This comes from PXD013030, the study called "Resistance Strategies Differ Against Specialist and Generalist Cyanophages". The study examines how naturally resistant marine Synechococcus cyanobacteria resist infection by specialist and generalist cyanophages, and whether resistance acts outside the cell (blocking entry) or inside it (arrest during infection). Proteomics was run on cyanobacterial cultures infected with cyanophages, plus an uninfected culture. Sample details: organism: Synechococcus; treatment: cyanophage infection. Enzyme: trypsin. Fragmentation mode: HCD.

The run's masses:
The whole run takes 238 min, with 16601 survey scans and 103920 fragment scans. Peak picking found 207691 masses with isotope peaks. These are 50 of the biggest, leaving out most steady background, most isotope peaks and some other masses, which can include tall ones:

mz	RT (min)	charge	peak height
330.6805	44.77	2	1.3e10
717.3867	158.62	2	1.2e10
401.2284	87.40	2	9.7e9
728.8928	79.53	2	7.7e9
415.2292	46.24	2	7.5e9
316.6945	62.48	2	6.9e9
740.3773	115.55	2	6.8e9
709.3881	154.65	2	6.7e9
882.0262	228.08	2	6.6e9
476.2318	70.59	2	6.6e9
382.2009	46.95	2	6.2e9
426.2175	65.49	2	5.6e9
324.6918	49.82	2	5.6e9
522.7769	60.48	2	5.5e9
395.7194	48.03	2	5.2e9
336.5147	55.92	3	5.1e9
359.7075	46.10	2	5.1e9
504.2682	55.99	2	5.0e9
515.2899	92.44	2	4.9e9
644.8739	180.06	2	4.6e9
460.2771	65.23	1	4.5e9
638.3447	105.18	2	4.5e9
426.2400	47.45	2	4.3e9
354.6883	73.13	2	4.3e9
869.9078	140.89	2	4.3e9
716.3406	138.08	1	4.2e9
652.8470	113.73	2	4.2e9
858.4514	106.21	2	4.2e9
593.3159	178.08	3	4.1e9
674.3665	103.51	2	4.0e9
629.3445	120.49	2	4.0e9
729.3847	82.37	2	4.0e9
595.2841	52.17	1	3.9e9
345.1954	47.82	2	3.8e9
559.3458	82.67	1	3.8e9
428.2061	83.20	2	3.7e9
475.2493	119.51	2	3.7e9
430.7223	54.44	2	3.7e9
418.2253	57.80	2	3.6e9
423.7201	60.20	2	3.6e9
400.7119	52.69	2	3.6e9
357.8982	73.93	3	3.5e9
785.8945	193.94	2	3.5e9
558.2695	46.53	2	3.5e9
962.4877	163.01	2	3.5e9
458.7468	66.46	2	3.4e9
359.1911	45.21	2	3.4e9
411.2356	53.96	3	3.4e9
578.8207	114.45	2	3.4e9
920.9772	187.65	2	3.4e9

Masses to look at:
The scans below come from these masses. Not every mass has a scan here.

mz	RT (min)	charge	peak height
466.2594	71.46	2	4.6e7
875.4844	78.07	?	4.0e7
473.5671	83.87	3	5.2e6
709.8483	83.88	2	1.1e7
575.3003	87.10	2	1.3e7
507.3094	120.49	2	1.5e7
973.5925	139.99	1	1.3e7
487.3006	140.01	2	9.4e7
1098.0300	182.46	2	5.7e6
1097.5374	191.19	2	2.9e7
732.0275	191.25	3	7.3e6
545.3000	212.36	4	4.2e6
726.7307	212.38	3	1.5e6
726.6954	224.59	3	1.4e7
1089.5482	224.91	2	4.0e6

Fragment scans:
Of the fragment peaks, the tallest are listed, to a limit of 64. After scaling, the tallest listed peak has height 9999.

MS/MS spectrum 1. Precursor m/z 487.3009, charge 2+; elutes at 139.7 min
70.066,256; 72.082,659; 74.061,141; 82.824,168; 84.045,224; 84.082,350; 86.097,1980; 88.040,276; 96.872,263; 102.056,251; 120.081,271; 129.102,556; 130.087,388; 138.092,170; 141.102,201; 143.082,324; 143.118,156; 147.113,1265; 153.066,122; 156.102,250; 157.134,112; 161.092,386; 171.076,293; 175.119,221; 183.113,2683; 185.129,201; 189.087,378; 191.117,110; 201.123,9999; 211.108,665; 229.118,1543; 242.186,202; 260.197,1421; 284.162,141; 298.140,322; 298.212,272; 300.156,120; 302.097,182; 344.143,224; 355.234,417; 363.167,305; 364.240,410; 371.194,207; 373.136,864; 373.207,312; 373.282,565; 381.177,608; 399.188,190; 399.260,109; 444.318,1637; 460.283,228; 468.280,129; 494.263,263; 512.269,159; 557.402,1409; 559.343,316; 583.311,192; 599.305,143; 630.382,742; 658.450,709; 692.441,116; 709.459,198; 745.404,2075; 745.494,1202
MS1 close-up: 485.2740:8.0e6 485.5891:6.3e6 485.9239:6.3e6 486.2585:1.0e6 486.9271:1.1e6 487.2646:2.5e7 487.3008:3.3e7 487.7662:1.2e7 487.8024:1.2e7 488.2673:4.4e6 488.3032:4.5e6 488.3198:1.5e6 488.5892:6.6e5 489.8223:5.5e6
Plausible peptides:
1. EVSTLALLK | very strong, 99%
Peak assignments:
70.066,256 ?; 72.082,659 imm. V; 74.061,141 imm. T; 82.824,168 ?; 84.045,224 imm. E-H2O; 84.082,350 imm. K-NH3; 86.097,1980 imm. L/I; 88.040,276 ?; 96.872,263 ?; 102.056,251 a1; 120.081,271 ?; 129.102,556 y1-H2O; 130.087,388 y1-NH3; 138.092,170 ?; 141.102,201 ?; 143.082,324 ?; 143.118,156 ?; 147.113,1265 y1; 153.066,122 ?; 156.102,250 ?; 157.134,112 int(LA-CO); 161.092,386 int(ST-CO); 171.076,293 int(ST-H2O); 175.119,221 ?; 183.113,2683 ?; 185.129,201 int(LA); 189.087,378 int(ST); 191.117,110 ?; 201.123,9999 a2; 211.108,665 b2-H2O; 229.118,1543 b2; 242.186,202 y2-H2O; 260.197,1421 y2; 284.162,141 ?; 298.140,322 b3-H2O; 298.212,272 int(LAL); 300.156,120 ?; 302.097,182 ?; 344.143,224 ?; 355.234,417 ?; 363.167,305 ?; 364.240,410 y7-H2O(2+); 371.194,207 ?; 373.136,864 ?; 373.207,312 int(STLA); 373.282,565 y3; 381.177,608 ?; 399.188,190 b4-H2O; 399.260,109 int(TLAL); 444.318,1637 y4; 460.283,228 ?; 468.280,129 ?; 494.263,263 ?; 512.269,159 b5-H2O; 557.402,1409 y5; 559.343,316 ?; 583.311,192 b6-H2O; 599.305,143 ?; 630.382,742 ?; 658.450,709 y6; 692.441,116 ?; 709.459,198 ?; 745.404,2075 ?; 745.494,1202 ?

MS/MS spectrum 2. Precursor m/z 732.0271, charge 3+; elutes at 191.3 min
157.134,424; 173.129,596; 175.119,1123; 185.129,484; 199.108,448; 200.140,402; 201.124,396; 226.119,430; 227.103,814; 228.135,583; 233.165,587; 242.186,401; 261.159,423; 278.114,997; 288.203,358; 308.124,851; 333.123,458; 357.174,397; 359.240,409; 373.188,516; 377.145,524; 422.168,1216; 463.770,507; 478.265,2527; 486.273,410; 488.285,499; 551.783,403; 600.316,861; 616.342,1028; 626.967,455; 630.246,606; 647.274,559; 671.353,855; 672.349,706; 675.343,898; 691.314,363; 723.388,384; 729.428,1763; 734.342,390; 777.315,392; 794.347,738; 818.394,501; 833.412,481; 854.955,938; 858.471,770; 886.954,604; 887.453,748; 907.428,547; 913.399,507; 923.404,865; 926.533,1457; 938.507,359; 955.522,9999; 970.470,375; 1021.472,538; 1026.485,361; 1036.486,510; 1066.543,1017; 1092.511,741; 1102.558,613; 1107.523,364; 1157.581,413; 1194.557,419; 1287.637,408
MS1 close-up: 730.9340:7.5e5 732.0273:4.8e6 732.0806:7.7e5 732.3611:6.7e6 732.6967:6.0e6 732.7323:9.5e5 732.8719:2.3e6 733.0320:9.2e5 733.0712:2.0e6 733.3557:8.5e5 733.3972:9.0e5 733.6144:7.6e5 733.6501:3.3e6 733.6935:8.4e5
Plausible peptides:
1. SGYNPGAFINAM[Oxidation]PELQEALR | very strong, 99%
Peak assignments:
157.134,424 int(AL-CO); 173.129,596 ?; 175.119,1123 y1; 185.129,484 int(AL); 199.108,448 int(PE-CO); 200.140,402 int(IN-CO); 201.124,396 ?; 226.119,430 int(PGA); 227.103,814 int(PE); 228.135,583 int(IN); 233.165,587 int(FI-CO); 242.186,401 ?; 261.159,423 int(FI); 278.114,997 int(YN); 288.203,358 y2; 308.124,851 b3; 333.123,458 int(NAM[Oxidation]); 357.174,397 ?; 359.240,409 y3; 373.188,516 int(PGAF); 377.145,524 ?; 422.168,1216 b4; 463.770,507 ?; 478.265,2527 y8(2+); 486.273,410 int(PGAFI); 488.285,499 y4; 551.783,403 y9(2+); 600.316,861 int(PGAFIN); 616.342,1028 y5; 626.967,455 ?; 630.246,606 ?; 647.274,559 b7; 671.353,855 ?; 672.349,706 ?; 675.343,898 ?; 691.314,363 ?; 723.388,384 ?; 729.428,1763 y6; 734.342,390 ?; 777.315,392 b8-NH3; 794.347,738 b8; 818.394,501 ?; 833.412,481 ?; 854.955,938 y16-CH4SO(2+); 858.471,770 y7; 886.954,604 y16(2+); 887.453,748 y16(2+) iso1; 907.428,547 b9; 913.399,507 ?; 923.404,865 ?; 926.533,1457 ?; 938.507,359 ?; 955.522,9999 y8; 970.470,375 ?; 1021.472,538 b10; 1026.485,361 ?; 1036.486,510 ?; 1066.543,1017 ?; 1092.511,741 b11; 1102.558,613 y9; 1107.523,364 ?; 1157.581,413 ?; 1194.557,419 ?; 1287.637,408 y11

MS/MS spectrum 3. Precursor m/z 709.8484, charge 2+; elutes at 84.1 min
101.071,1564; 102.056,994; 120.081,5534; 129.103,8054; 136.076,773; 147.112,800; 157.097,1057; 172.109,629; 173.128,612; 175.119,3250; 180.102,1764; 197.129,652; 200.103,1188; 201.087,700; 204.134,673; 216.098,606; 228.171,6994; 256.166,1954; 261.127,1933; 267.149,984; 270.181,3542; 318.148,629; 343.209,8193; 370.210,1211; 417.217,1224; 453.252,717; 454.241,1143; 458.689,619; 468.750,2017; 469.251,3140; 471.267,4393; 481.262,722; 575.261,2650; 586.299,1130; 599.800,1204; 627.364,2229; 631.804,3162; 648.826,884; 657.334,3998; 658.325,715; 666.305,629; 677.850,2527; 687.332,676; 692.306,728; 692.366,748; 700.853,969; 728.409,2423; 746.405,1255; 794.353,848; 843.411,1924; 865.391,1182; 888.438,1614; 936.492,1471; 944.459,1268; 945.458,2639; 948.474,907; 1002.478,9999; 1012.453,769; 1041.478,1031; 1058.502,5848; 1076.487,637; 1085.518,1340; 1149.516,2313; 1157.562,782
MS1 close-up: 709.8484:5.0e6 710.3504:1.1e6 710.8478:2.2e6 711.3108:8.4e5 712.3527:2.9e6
Plausible peptides:
1. GVLM[Oxidation]GGC[Carbamidomethyl]TGVQPAR | very strong, 99%
Peak assignments:
101.071,1564 imm. Q; 102.056,994 ?; 120.081,5534 ?; 129.103,8054 a2; 136.076,773 ?; 147.112,800 ?; 157.097,1057 b2; 172.109,629 ?; 173.128,612 ?; 175.119,3250 y1; 180.102,1764 ?; 197.129,652 ?; 200.103,1188 ?; 201.087,700 ?; 204.134,673 ?; 216.098,606 ?; 228.171,6994 ?; 256.166,1954 ?; 261.127,1933 int(LM[Oxidation]); 267.149,984 ?; 270.181,3542 b3; 318.148,629 int(LM[Oxidation]G); 343.209,8193 y3; 370.210,1211 ?; 417.217,1224 b4; 453.252,717 ?; 454.241,1143 y4-NH3; 458.689,619 ?; 468.750,2017 ?; 469.251,3140 ?; 471.267,4393 y4; 481.262,722 ?; 575.261,2650 y11(2+); 586.299,1130 ?; 599.800,1204 y12-CH4SO(2+); 627.364,2229 y6; 631.804,3162 y12(2+); 648.826,884 ?; 657.334,3998 ?; 658.325,715 ?; 666.305,629 ?; 677.850,2527 precursor-CH4SO(2+); 687.332,676 ?; 692.306,728 ?; 692.366,748 ?; 700.853,969 ?; 728.409,2423 y7; 746.405,1255 ?; 794.353,848 ?; 843.411,1924 ?; 865.391,1182 ?; 888.438,1614 y8; 936.492,1471 ?; 944.459,1268 ?; 945.458,2639 y9; 948.474,907 ?; 1002.478,9999 y10; 1012.453,769 ?; 1041.478,1031 ?; 1058.502,5848 ?; 1076.487,637 b11; 1085.518,1340 y11-CH4SO; 1149.516,2313 y11; 1157.562,782 ?

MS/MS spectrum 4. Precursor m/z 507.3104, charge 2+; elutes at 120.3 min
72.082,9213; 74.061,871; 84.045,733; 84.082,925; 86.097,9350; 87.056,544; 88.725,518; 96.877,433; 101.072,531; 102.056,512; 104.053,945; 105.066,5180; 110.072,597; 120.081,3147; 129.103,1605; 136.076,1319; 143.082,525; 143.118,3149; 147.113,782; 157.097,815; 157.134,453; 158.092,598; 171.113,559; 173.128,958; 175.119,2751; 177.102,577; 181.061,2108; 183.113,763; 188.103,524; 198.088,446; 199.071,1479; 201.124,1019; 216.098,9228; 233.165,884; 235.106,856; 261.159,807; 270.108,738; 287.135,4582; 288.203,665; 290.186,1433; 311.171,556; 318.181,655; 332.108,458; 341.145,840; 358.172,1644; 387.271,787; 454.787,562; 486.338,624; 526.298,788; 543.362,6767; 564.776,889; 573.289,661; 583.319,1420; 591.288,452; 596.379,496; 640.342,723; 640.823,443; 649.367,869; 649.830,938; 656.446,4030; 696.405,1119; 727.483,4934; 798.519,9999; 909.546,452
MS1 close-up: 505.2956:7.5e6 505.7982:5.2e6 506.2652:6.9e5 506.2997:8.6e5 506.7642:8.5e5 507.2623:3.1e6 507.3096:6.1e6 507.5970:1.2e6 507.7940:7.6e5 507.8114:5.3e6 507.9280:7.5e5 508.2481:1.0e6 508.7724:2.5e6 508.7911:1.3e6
Plausible peptides:
1. SQAALGVVLR | very strong, 99%
Peak assignments:
72.082,9213 imm. V; 74.061,871 ?; 84.045,733 imm. Q-NH3; 84.082,925 ?; 86.097,9350 imm. L/I; 87.056,544 ?; 88.725,518 ?; 96.877,433 ?; 101.072,531 imm. Q; 102.056,512 ?; 104.053,945 ?; 105.066,5180 ?; 110.072,597 ?; 120.081,3147 ?; 129.103,1605 int(GV-CO); 136.076,1319 ?; 143.082,525 int(AA); 143.118,3149 int(LG-CO); 147.113,782 ?; 157.097,815 int(GV); 157.134,453 ?; 158.092,598 y1-NH3; 171.113,559 int(LG); 173.128,958 ?; 175.119,2751 y1; 177.102,577 ?; 181.061,2108 ?; 183.113,763 ?; 188.103,524 a2; 198.088,446 b2-H2O; 199.071,1479 b2-NH3; 201.124,1019 ?; 216.098,9228 b2; 233.165,884 ?; 235.106,856 ?; 261.159,807 ?; 270.108,738 b3-NH3; 287.135,4582 b3; 288.203,665 y2; 290.186,1433 ?; 311.171,556 ?; 318.181,655 ?; 332.108,458 ?; 341.145,840 b4-NH3; 358.172,1644 b4; 387.271,787 y3; 454.787,562 ?; 486.338,624 y4; 526.298,788 ?; 543.362,6767 y5; 564.776,889 ?; 573.289,661 ?; 583.319,1420 ?; 591.288,452 ?; 596.379,496 ?; 640.342,723 ?; 640.823,443 ?; 649.367,869 ?; 649.830,938 ?; 656.446,4030 y6; 696.405,1119 ?; 727.483,4934 y7; 798.519,9999 y8; 909.546,452 y9-NH3

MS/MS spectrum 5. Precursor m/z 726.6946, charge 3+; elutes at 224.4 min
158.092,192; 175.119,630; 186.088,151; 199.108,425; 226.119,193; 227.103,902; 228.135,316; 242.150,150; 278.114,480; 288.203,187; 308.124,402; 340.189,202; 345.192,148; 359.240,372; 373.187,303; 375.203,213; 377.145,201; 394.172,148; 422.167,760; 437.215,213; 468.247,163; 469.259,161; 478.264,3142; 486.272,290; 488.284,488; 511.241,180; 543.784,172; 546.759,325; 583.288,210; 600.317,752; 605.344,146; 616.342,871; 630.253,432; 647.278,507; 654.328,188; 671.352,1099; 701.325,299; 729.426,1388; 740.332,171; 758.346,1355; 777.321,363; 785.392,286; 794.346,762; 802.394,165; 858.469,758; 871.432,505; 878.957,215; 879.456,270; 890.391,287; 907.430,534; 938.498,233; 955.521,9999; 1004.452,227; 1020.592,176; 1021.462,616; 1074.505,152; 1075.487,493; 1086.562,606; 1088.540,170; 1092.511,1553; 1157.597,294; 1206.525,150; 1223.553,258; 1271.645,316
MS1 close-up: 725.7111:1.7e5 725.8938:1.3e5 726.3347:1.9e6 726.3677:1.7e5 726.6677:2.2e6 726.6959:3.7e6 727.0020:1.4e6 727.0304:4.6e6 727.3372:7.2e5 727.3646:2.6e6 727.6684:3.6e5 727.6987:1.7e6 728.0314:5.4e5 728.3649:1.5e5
Compared with scan 2, this peptide measures about 16.00 Da lighter. Shared peaks include scan 2's y2, y3, y4, y5, y6, y7, y8 and y8(2+). Shifted by that mass, divided by the ion's charge: scan 2's y9 to 1086.562, y9(2+) to 543.784, y11 to 1271.645, y16(2+) to 878.957.
Plausible peptides:
1. SGYNPGAFINAMPELQEALR | very strong, 99%
Peak assignments:
158.092,192 y1-NH3; 175.119,630 y1; 186.088,151 int(NA); 199.108,425 int(PE-CO); 226.119,193 int(PGA); 227.103,902 int(PE); 228.135,316 int(IN); 242.150,150 ?; 278.114,480 int(YN); 288.203,187 y2; 308.124,402 b3; 340.189,202 int(PEL); 345.192,148 ?; 359.240,372 y3; 373.187,303 int(PGAF); 375.203,213 int(FIN); 377.145,201 ?; 394.172,148 a4; 422.167,760 b4; 437.215,213 ?; 468.247,163 int(PELQ); 469.259,161 y8-H2O(2+); 478.264,3142 y8(2+); 486.272,290 int(PGAFI); 488.284,488 y4; 511.241,180 ?; 543.784,172 y9(2+); 546.759,325 ?; 583.288,210 ?; 600.317,752 int(PGAFIN); 605.344,146 ?; 616.342,871 y5; 630.253,432 b7-NH3; 647.278,507 b7; 654.328,188 ?; 671.352,1099 ?; 701.325,299 ?; 729.426,1388 y6; 740.332,171 ?; 758.346,1355 ?; 777.321,363 b8-NH3; 785.392,286 ?; 794.346,762 b8; 802.394,165 ?; 858.469,758 y7; 871.432,505 ?; 878.957,215 y16(2+); 879.456,270 y16(2+) iso1; 890.391,287 ?; 907.430,534 b9; 938.498,233 y8-NH3; 955.521,9999 y8; 1004.452,227 b10-NH3; 1020.592,176 ?; 1021.462,616 ?; 1074.505,152 b11-H2O; 1075.487,493 b11-NH3; 1086.562,606 y9; 1088.540,170 ?; 1092.511,1553 b11; 1157.597,294 y10; 1206.525,150 b12-NH3; 1223.553,258 b12; 1271.645,316 y11
Probable second peptide in the scan: AGISAGDC[Carbamidomethyl]ASLSSEIGTYFDR [z=3] - b3 (242.150) | y3 (437.215) | y5 (701.325) | y6 (758.346) | y7 (871.432)

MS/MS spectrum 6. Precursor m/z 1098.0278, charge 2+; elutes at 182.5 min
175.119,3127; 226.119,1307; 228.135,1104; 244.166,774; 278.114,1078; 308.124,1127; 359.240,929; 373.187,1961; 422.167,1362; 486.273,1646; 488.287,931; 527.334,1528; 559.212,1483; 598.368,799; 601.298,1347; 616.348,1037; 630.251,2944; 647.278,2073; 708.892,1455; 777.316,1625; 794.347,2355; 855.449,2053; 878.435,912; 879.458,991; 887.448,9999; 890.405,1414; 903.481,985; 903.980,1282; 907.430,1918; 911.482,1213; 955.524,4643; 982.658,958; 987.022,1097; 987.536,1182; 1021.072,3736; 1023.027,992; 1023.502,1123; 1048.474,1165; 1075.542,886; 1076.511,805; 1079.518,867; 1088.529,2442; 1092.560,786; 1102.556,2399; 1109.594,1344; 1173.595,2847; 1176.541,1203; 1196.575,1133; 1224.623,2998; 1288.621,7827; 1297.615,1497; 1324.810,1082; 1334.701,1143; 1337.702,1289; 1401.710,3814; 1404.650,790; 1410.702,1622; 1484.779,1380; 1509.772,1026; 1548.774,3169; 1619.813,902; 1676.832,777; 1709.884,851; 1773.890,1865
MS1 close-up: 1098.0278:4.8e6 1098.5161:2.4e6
Against scan 2, this peptide measures about 0.98 Da heavier. Recurring here: scan 2's b8, b9, y1, y3, y4, y5, y8 and y9. Shifted by that mass, divided by the ion's charge: scan 2's y11 to 1288.621, y16(2+) to 887.448.
Plausible peptides:
1. SGYNPGAFIN[Deamidated]AM[Oxidation]PELQEALR | very strong, 99%
Peak assignments:
175.119,3127 y1; 226.119,1307 int(PGA); 228.135,1104 ?; 244.166,774 ?; 278.114,1078 int(YN); 308.124,1127 b3; 359.240,929 y3; 373.187,1961 int(PGAF); 422.167,1362 b4; 486.273,1646 int(PGAFI); 488.287,931 y4; 527.334,1528 ?; 559.212,1483 b6-NH3; 598.368,799 ?; 601.298,1347 int(PGAFIN[Deamidated]); 616.348,1037 y5; 630.251,2944 b7-NH3; 647.278,2073 b7; 708.892,1455 ?; 777.316,1625 b8-NH3; 794.347,2355 b8; 855.449,2053 y16-CH4SO(2+); 878.435,912 y16-H2O(2+); 879.458,991 ?; 887.448,9999 y16(2+); 890.405,1414 b9-NH3; 903.481,985 ?; 903.980,1282 ?; 907.430,1918 b9; 911.482,1213 ?; 955.524,4643 y8; 982.658,958 ?; 987.022,1097 ?; 987.536,1182 ?; 1021.072,3736 ?; 1023.027,992 ?; 1023.502,1123 ?; 1048.474,1165 ?; 1075.542,886 ?; 1076.511,805 ?; 1079.518,867 ?; 1088.529,2442 ?; 1092.560,786 ?; 1102.556,2399 y9; 1109.594,1344 y10-CH4SO; 1173.595,2847 y10; 1176.541,1203 b12-CH4SO; 1196.575,1133 ?; 1224.623,2998 y11-CH4SO; 1288.621,7827 y11; 1297.615,1497 ?; 1324.810,1082 ?; 1334.701,1143 ?; 1337.702,1289 y12-CH4SO; 1401.710,3814 y12; 1404.650,790 ?; 1410.702,1622 ?; 1484.779,1380 y13-CH4SO; 1509.772,1026 ?; 1548.774,3169 y13; 1619.813,902 y14; 1676.832,777 y15; 1709.884,851 y16-CH4SO; 1773.890,1865 y16

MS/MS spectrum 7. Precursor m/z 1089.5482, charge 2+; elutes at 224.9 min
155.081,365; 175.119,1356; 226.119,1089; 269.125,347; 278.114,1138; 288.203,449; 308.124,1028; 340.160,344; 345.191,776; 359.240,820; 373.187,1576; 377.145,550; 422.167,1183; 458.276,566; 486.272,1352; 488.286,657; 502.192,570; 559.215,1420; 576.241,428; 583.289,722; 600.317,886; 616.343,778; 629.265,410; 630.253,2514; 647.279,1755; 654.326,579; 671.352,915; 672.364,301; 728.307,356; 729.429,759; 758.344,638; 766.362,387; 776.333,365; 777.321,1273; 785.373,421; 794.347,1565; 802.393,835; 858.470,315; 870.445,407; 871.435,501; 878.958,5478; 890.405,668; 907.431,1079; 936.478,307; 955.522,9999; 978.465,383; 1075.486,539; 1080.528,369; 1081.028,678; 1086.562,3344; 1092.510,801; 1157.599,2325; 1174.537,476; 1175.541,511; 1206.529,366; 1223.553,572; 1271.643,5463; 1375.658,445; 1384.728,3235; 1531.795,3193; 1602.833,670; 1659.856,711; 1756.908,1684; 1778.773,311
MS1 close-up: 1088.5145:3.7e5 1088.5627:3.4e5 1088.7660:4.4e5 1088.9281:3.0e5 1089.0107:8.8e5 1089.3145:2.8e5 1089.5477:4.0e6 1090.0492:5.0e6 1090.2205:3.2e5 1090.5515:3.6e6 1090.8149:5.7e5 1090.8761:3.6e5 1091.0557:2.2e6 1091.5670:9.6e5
The same neutral mass as scan 5, in a different charge state and at about the same time. The peaks in common include scan 5's y5, y6, y7, y8, y9, y10, y11 and y16(2+).
Plausible peptides:
1. SGYNPGAFINAMPELQEALR | strong, 90%
Peak assignments:
155.081,365 int(PG); 175.119,1356 y1; 226.119,1089 int(PGA); 269.125,347 int(NPG); 278.114,1138 int(YN); 288.203,449 y2; 308.124,1028 b3; 340.160,344 int(NPGA); 345.191,776 ?; 359.240,820 y3; 373.187,1576 int(PGAF); 377.145,550 ?; 422.167,1183 b4; 458.276,566 ?; 486.272,1352 int(PGAFI); 488.286,657 y4; 502.192,570 b5-NH3; 559.215,1420 b6-NH3; 576.241,428 b6; 583.289,722 ?; 600.317,886 int(PGAFIN); 616.343,778 y5; 629.265,410 b7-H2O; 630.253,2514 b7-NH3; 647.279,1755 b7; 654.326,579 ?; 671.352,915 ?; 672.364,301 ?; 728.307,356 ?; 729.429,759 y6; 758.344,638 ?; 766.362,387 ?; 776.333,365 b8-H2O; 777.321,1273 b8-NH3; 785.373,421 ?; 794.347,1565 b8; 802.393,835 ?; 858.470,315 y7; 870.445,407 y16-NH3(2+); 871.435,501 ?; 878.958,5478 y16(2+); 890.405,668 b9-NH3; 907.431,1079 b9; 936.478,307 ?; 955.522,9999 y8; 978.465,383 ?; 1075.486,539 b11-NH3; 1080.528,369 precursor-H2O(2+); 1081.028,678 precursor-NH3(2+); 1086.562,3344 y9; 1092.510,801 b11; 1157.599,2325 y10; 1174.537,476 ?; 1175.541,511 ?; 1206.529,366 b12-NH3; 1223.553,572 b12; 1271.643,5463 y11; 1375.658,445 ?; 1384.728,3235 y12; 1531.795,3193 y13; 1602.833,670 y14; 1659.856,711 y15; 1756.908,1684 y16; 1778.773,311 ?

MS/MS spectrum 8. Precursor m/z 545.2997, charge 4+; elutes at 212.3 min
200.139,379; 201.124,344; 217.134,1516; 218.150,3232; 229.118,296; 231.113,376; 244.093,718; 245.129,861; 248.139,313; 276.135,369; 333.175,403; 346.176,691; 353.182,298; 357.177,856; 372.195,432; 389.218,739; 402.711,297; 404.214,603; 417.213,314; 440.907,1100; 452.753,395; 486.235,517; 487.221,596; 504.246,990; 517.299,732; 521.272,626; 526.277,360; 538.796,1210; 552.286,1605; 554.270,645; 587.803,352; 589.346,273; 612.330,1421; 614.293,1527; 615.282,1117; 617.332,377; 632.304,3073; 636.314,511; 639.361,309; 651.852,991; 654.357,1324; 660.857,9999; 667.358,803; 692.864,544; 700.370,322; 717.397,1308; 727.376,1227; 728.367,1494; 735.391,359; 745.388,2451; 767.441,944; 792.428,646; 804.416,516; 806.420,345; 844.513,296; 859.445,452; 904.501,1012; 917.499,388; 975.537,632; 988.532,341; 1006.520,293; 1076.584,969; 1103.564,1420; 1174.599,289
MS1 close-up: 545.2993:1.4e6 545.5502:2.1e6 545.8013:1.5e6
Plausible peptides:
1. QFLDQILPFTAHLHLADAK | very strong, 99%
Peak assignments:
200.139,379 y2-H2O; 201.124,344 y2-NH3; 217.134,1516 int(PF-CO); 218.150,3232 y2; 229.118,296 int(LD); 231.113,376 ?; 244.093,718 int(DQ); 245.129,861 int(PF); 248.139,313 a2; 276.135,369 b2; 333.175,403 y3; 346.176,691 int(PFT); 353.182,298 ?; 357.177,856 int(LDQ); 372.195,432 b3-NH3; 389.218,739 b3; 402.711,297 ?; 404.214,603 y4; 417.213,314 int(PFTA); 440.907,1100 y12(3+); 452.753,395 y8(2+); 486.235,517 b4-H2O; 487.221,596 b4-NH3; 504.246,990 b4; 517.299,732 y5; 521.272,626 ?; 526.277,360 ?; 538.796,1210 y10(2+); 552.286,1605 ?; 554.270,645 int(PFTAH); 587.803,352 ?; 589.346,273 ?; 612.330,1421 y11(2+); 614.293,1527 b5-H2O; 615.282,1117 b5-NH3; 617.332,377 ?; 632.304,3073 b5; 636.314,511 ?; 639.361,309 ?; 651.852,991 y12-H2O(2+); 654.357,1324 y6; 660.857,9999 y12(2+); 667.358,803 int(PFTAHL); 692.864,544 ?; 700.370,322 ?; 717.397,1308 y13(2+); 727.376,1227 b6-H2O; 728.367,1494 b6-NH3; 735.391,359 ?; 745.388,2451 b6; 767.441,944 y7; 792.428,646 ?; 804.416,516 ?; 806.420,345 ?; 844.513,296 ?; 859.445,452 ?; 904.501,1012 y8; 917.499,388 ?; 975.537,632 y9; 988.532,341 ?; 1006.520,293 ?; 1076.584,969 y10; 1103.564,1420 ?; 1174.599,289 ?

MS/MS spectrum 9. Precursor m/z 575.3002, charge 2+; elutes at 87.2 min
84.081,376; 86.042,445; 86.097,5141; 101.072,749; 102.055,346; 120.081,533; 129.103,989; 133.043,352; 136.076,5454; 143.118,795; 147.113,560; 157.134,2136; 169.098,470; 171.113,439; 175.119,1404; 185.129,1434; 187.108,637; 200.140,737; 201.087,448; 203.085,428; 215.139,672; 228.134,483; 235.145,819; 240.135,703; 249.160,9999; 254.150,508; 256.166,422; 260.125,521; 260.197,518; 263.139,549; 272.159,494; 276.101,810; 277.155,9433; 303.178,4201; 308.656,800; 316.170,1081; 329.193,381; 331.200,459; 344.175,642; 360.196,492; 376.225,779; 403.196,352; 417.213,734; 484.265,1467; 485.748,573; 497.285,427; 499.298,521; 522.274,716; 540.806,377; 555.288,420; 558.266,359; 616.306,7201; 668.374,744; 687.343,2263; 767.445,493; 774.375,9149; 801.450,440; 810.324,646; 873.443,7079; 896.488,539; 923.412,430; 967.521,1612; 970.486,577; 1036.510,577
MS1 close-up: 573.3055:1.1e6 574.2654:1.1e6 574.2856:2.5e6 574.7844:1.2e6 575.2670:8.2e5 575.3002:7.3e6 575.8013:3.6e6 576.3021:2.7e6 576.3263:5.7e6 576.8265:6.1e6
Plausible peptides:
1. LYVSAPTDQR | very strong, 99%
Peak assignments:
84.081,376 ?; 86.042,445 ?; 86.097,5141 imm. L/I; 101.072,749 imm. Q; 102.055,346 ?; 120.081,533 ?; 129.103,989 ?; 133.043,352 ?; 136.076,5454 imm. Y; 143.118,795 ?; 147.113,560 ?; 157.134,2136 ?; 169.098,470 int(AP); 171.113,439 ?; 175.119,1404 y1; 185.129,1434 ?; 187.108,637 int(VS); 200.140,737 ?; 201.087,448 ?; 203.085,428 ?; 215.139,672 ?; 228.134,483 ?; 235.145,819 int(YV-CO); 240.135,703 ?; 249.160,9999 a2; 254.150,508 ?; 256.166,422 ?; 260.125,521 ?; 260.197,518 ?; 263.139,549 int(YV); 272.159,494 ?; 276.101,810 ?; 277.155,9433 b2; 303.178,4201 y2; 308.656,800 y5(2+); 316.170,1081 ?; 329.193,381 ?; 331.200,459 ?; 344.175,642 y6(2+); 360.196,492 ?; 376.225,779 b3; 403.196,352 ?; 417.213,734 ?; 484.265,1467 ?; 485.748,573 ?; 497.285,427 ?; 499.298,521 ?; 522.274,716 ?; 540.806,377 ?; 555.288,420 ?; 558.266,359 ?; 616.306,7201 y5; 668.374,744 ?; 687.343,2263 y6; 767.445,493 ?; 774.375,9149 y7; 801.450,440 ?; 810.324,646 ?; 873.443,7079 y8; 896.488,539 ?; 923.412,430 ?; 967.521,1612 ?; 970.486,577 ?; 1036.510,577 y9

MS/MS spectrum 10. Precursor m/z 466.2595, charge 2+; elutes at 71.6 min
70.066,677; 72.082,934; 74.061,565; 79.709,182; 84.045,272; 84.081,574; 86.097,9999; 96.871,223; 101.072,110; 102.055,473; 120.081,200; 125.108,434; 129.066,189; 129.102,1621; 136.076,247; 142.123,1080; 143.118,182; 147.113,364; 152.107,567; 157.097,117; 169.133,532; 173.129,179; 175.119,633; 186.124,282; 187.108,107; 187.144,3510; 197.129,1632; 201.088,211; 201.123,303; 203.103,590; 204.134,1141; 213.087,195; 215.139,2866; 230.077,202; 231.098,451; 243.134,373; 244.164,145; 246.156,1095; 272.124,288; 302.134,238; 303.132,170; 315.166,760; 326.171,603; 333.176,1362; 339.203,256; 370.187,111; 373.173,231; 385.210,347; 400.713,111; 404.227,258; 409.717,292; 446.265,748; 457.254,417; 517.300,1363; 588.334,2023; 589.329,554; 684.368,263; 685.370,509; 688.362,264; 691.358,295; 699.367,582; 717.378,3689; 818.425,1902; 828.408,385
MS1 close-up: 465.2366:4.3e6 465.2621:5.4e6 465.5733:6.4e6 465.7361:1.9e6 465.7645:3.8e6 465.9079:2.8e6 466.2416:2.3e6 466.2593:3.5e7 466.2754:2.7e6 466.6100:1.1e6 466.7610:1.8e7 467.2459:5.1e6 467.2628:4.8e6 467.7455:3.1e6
Plausible peptides:
1. LTEAAIEGK | very strong, 99%
Peak assignments:
70.066,677 ?; 72.082,934 ?; 74.061,565 imm. T; 79.709,182 ?; 84.045,272 imm. E-H2O; 84.081,574 imm. K-NH3; 86.097,9999 imm. L/I; 96.871,223 ?; 101.072,110 ?; 102.055,473 imm. E; 120.081,200 ?; 125.108,434 ?; 129.066,189 ?; 129.102,1621 y1-H2O; 136.076,247 ?; 142.123,1080 ?; 143.118,182 ?; 147.113,364 y1; 152.107,567 ?; 157.097,117 ?; 169.133,532 ?; 173.129,179 ?; 175.119,633 ?; 186.124,282 y2-H2O; 187.108,107 y2-NH3; 187.144,3510 a2; 197.129,1632 b2-H2O; 201.088,211 int(EA); 201.123,303 ?; 203.103,590 int(TE-CO); 204.134,1141 y2; 213.087,195 int(TE-H2O); 215.139,2866 b2; 230.077,202 ?; 231.098,451 int(TE); 243.134,373 int(IE); 244.164,145 ?; 246.156,1095 ?; 272.124,288 int(EAA); 302.134,238 int(TEA); 303.132,170 ?; 315.166,760 y3-H2O; 326.171,603 b3-H2O; 333.176,1362 y3; 339.203,256 ?; 370.187,111 ?; 373.173,231 int(TEAA); 385.210,347 int(EAAI); 400.713,111 y8-H2O(2+); 404.227,258 ?; 409.717,292 y8(2+); 446.265,748 y4; 457.254,417 precursor-H2O(2+); 517.300,1363 y5; 588.334,2023 y6; 589.329,554 ?; 684.368,263 ?; 685.370,509 ?; 688.362,264 ?; 691.358,295 ?; 699.367,582 y7-H2O; 717.378,3689 y7; 818.425,1902 y8; 828.408,385 ?

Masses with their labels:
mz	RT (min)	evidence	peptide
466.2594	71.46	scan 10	LTEAAIEGK
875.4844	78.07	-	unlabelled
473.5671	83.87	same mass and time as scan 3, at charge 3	GVLM[Oxidation]GGC[Carbamidomethyl]TGVQPAR
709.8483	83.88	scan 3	GVLM[Oxidation]GGC[Carbamidomethyl]TGVQPAR
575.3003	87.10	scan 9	LYVSAPTDQR
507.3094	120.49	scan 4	SQAALGVVLR
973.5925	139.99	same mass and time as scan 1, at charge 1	EVSTLALLK
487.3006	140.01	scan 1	EVSTLALLK
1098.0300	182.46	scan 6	SGYNPGAFIN[Deamidated]AM[Oxidation]PELQEALR
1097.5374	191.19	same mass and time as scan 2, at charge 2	SGYNPGAFINAM[Oxidation]PELQEALR
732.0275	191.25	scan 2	SGYNPGAFINAM[Oxidation]PELQEALR
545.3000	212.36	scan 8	QFLDQILPFTAHLHLADAK
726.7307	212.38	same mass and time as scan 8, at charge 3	QFLDQILPFTAHLHLADAK
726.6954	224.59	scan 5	SGYNPGAFINAMPELQEALR
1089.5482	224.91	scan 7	SGYNPGAFINAMPELQEALR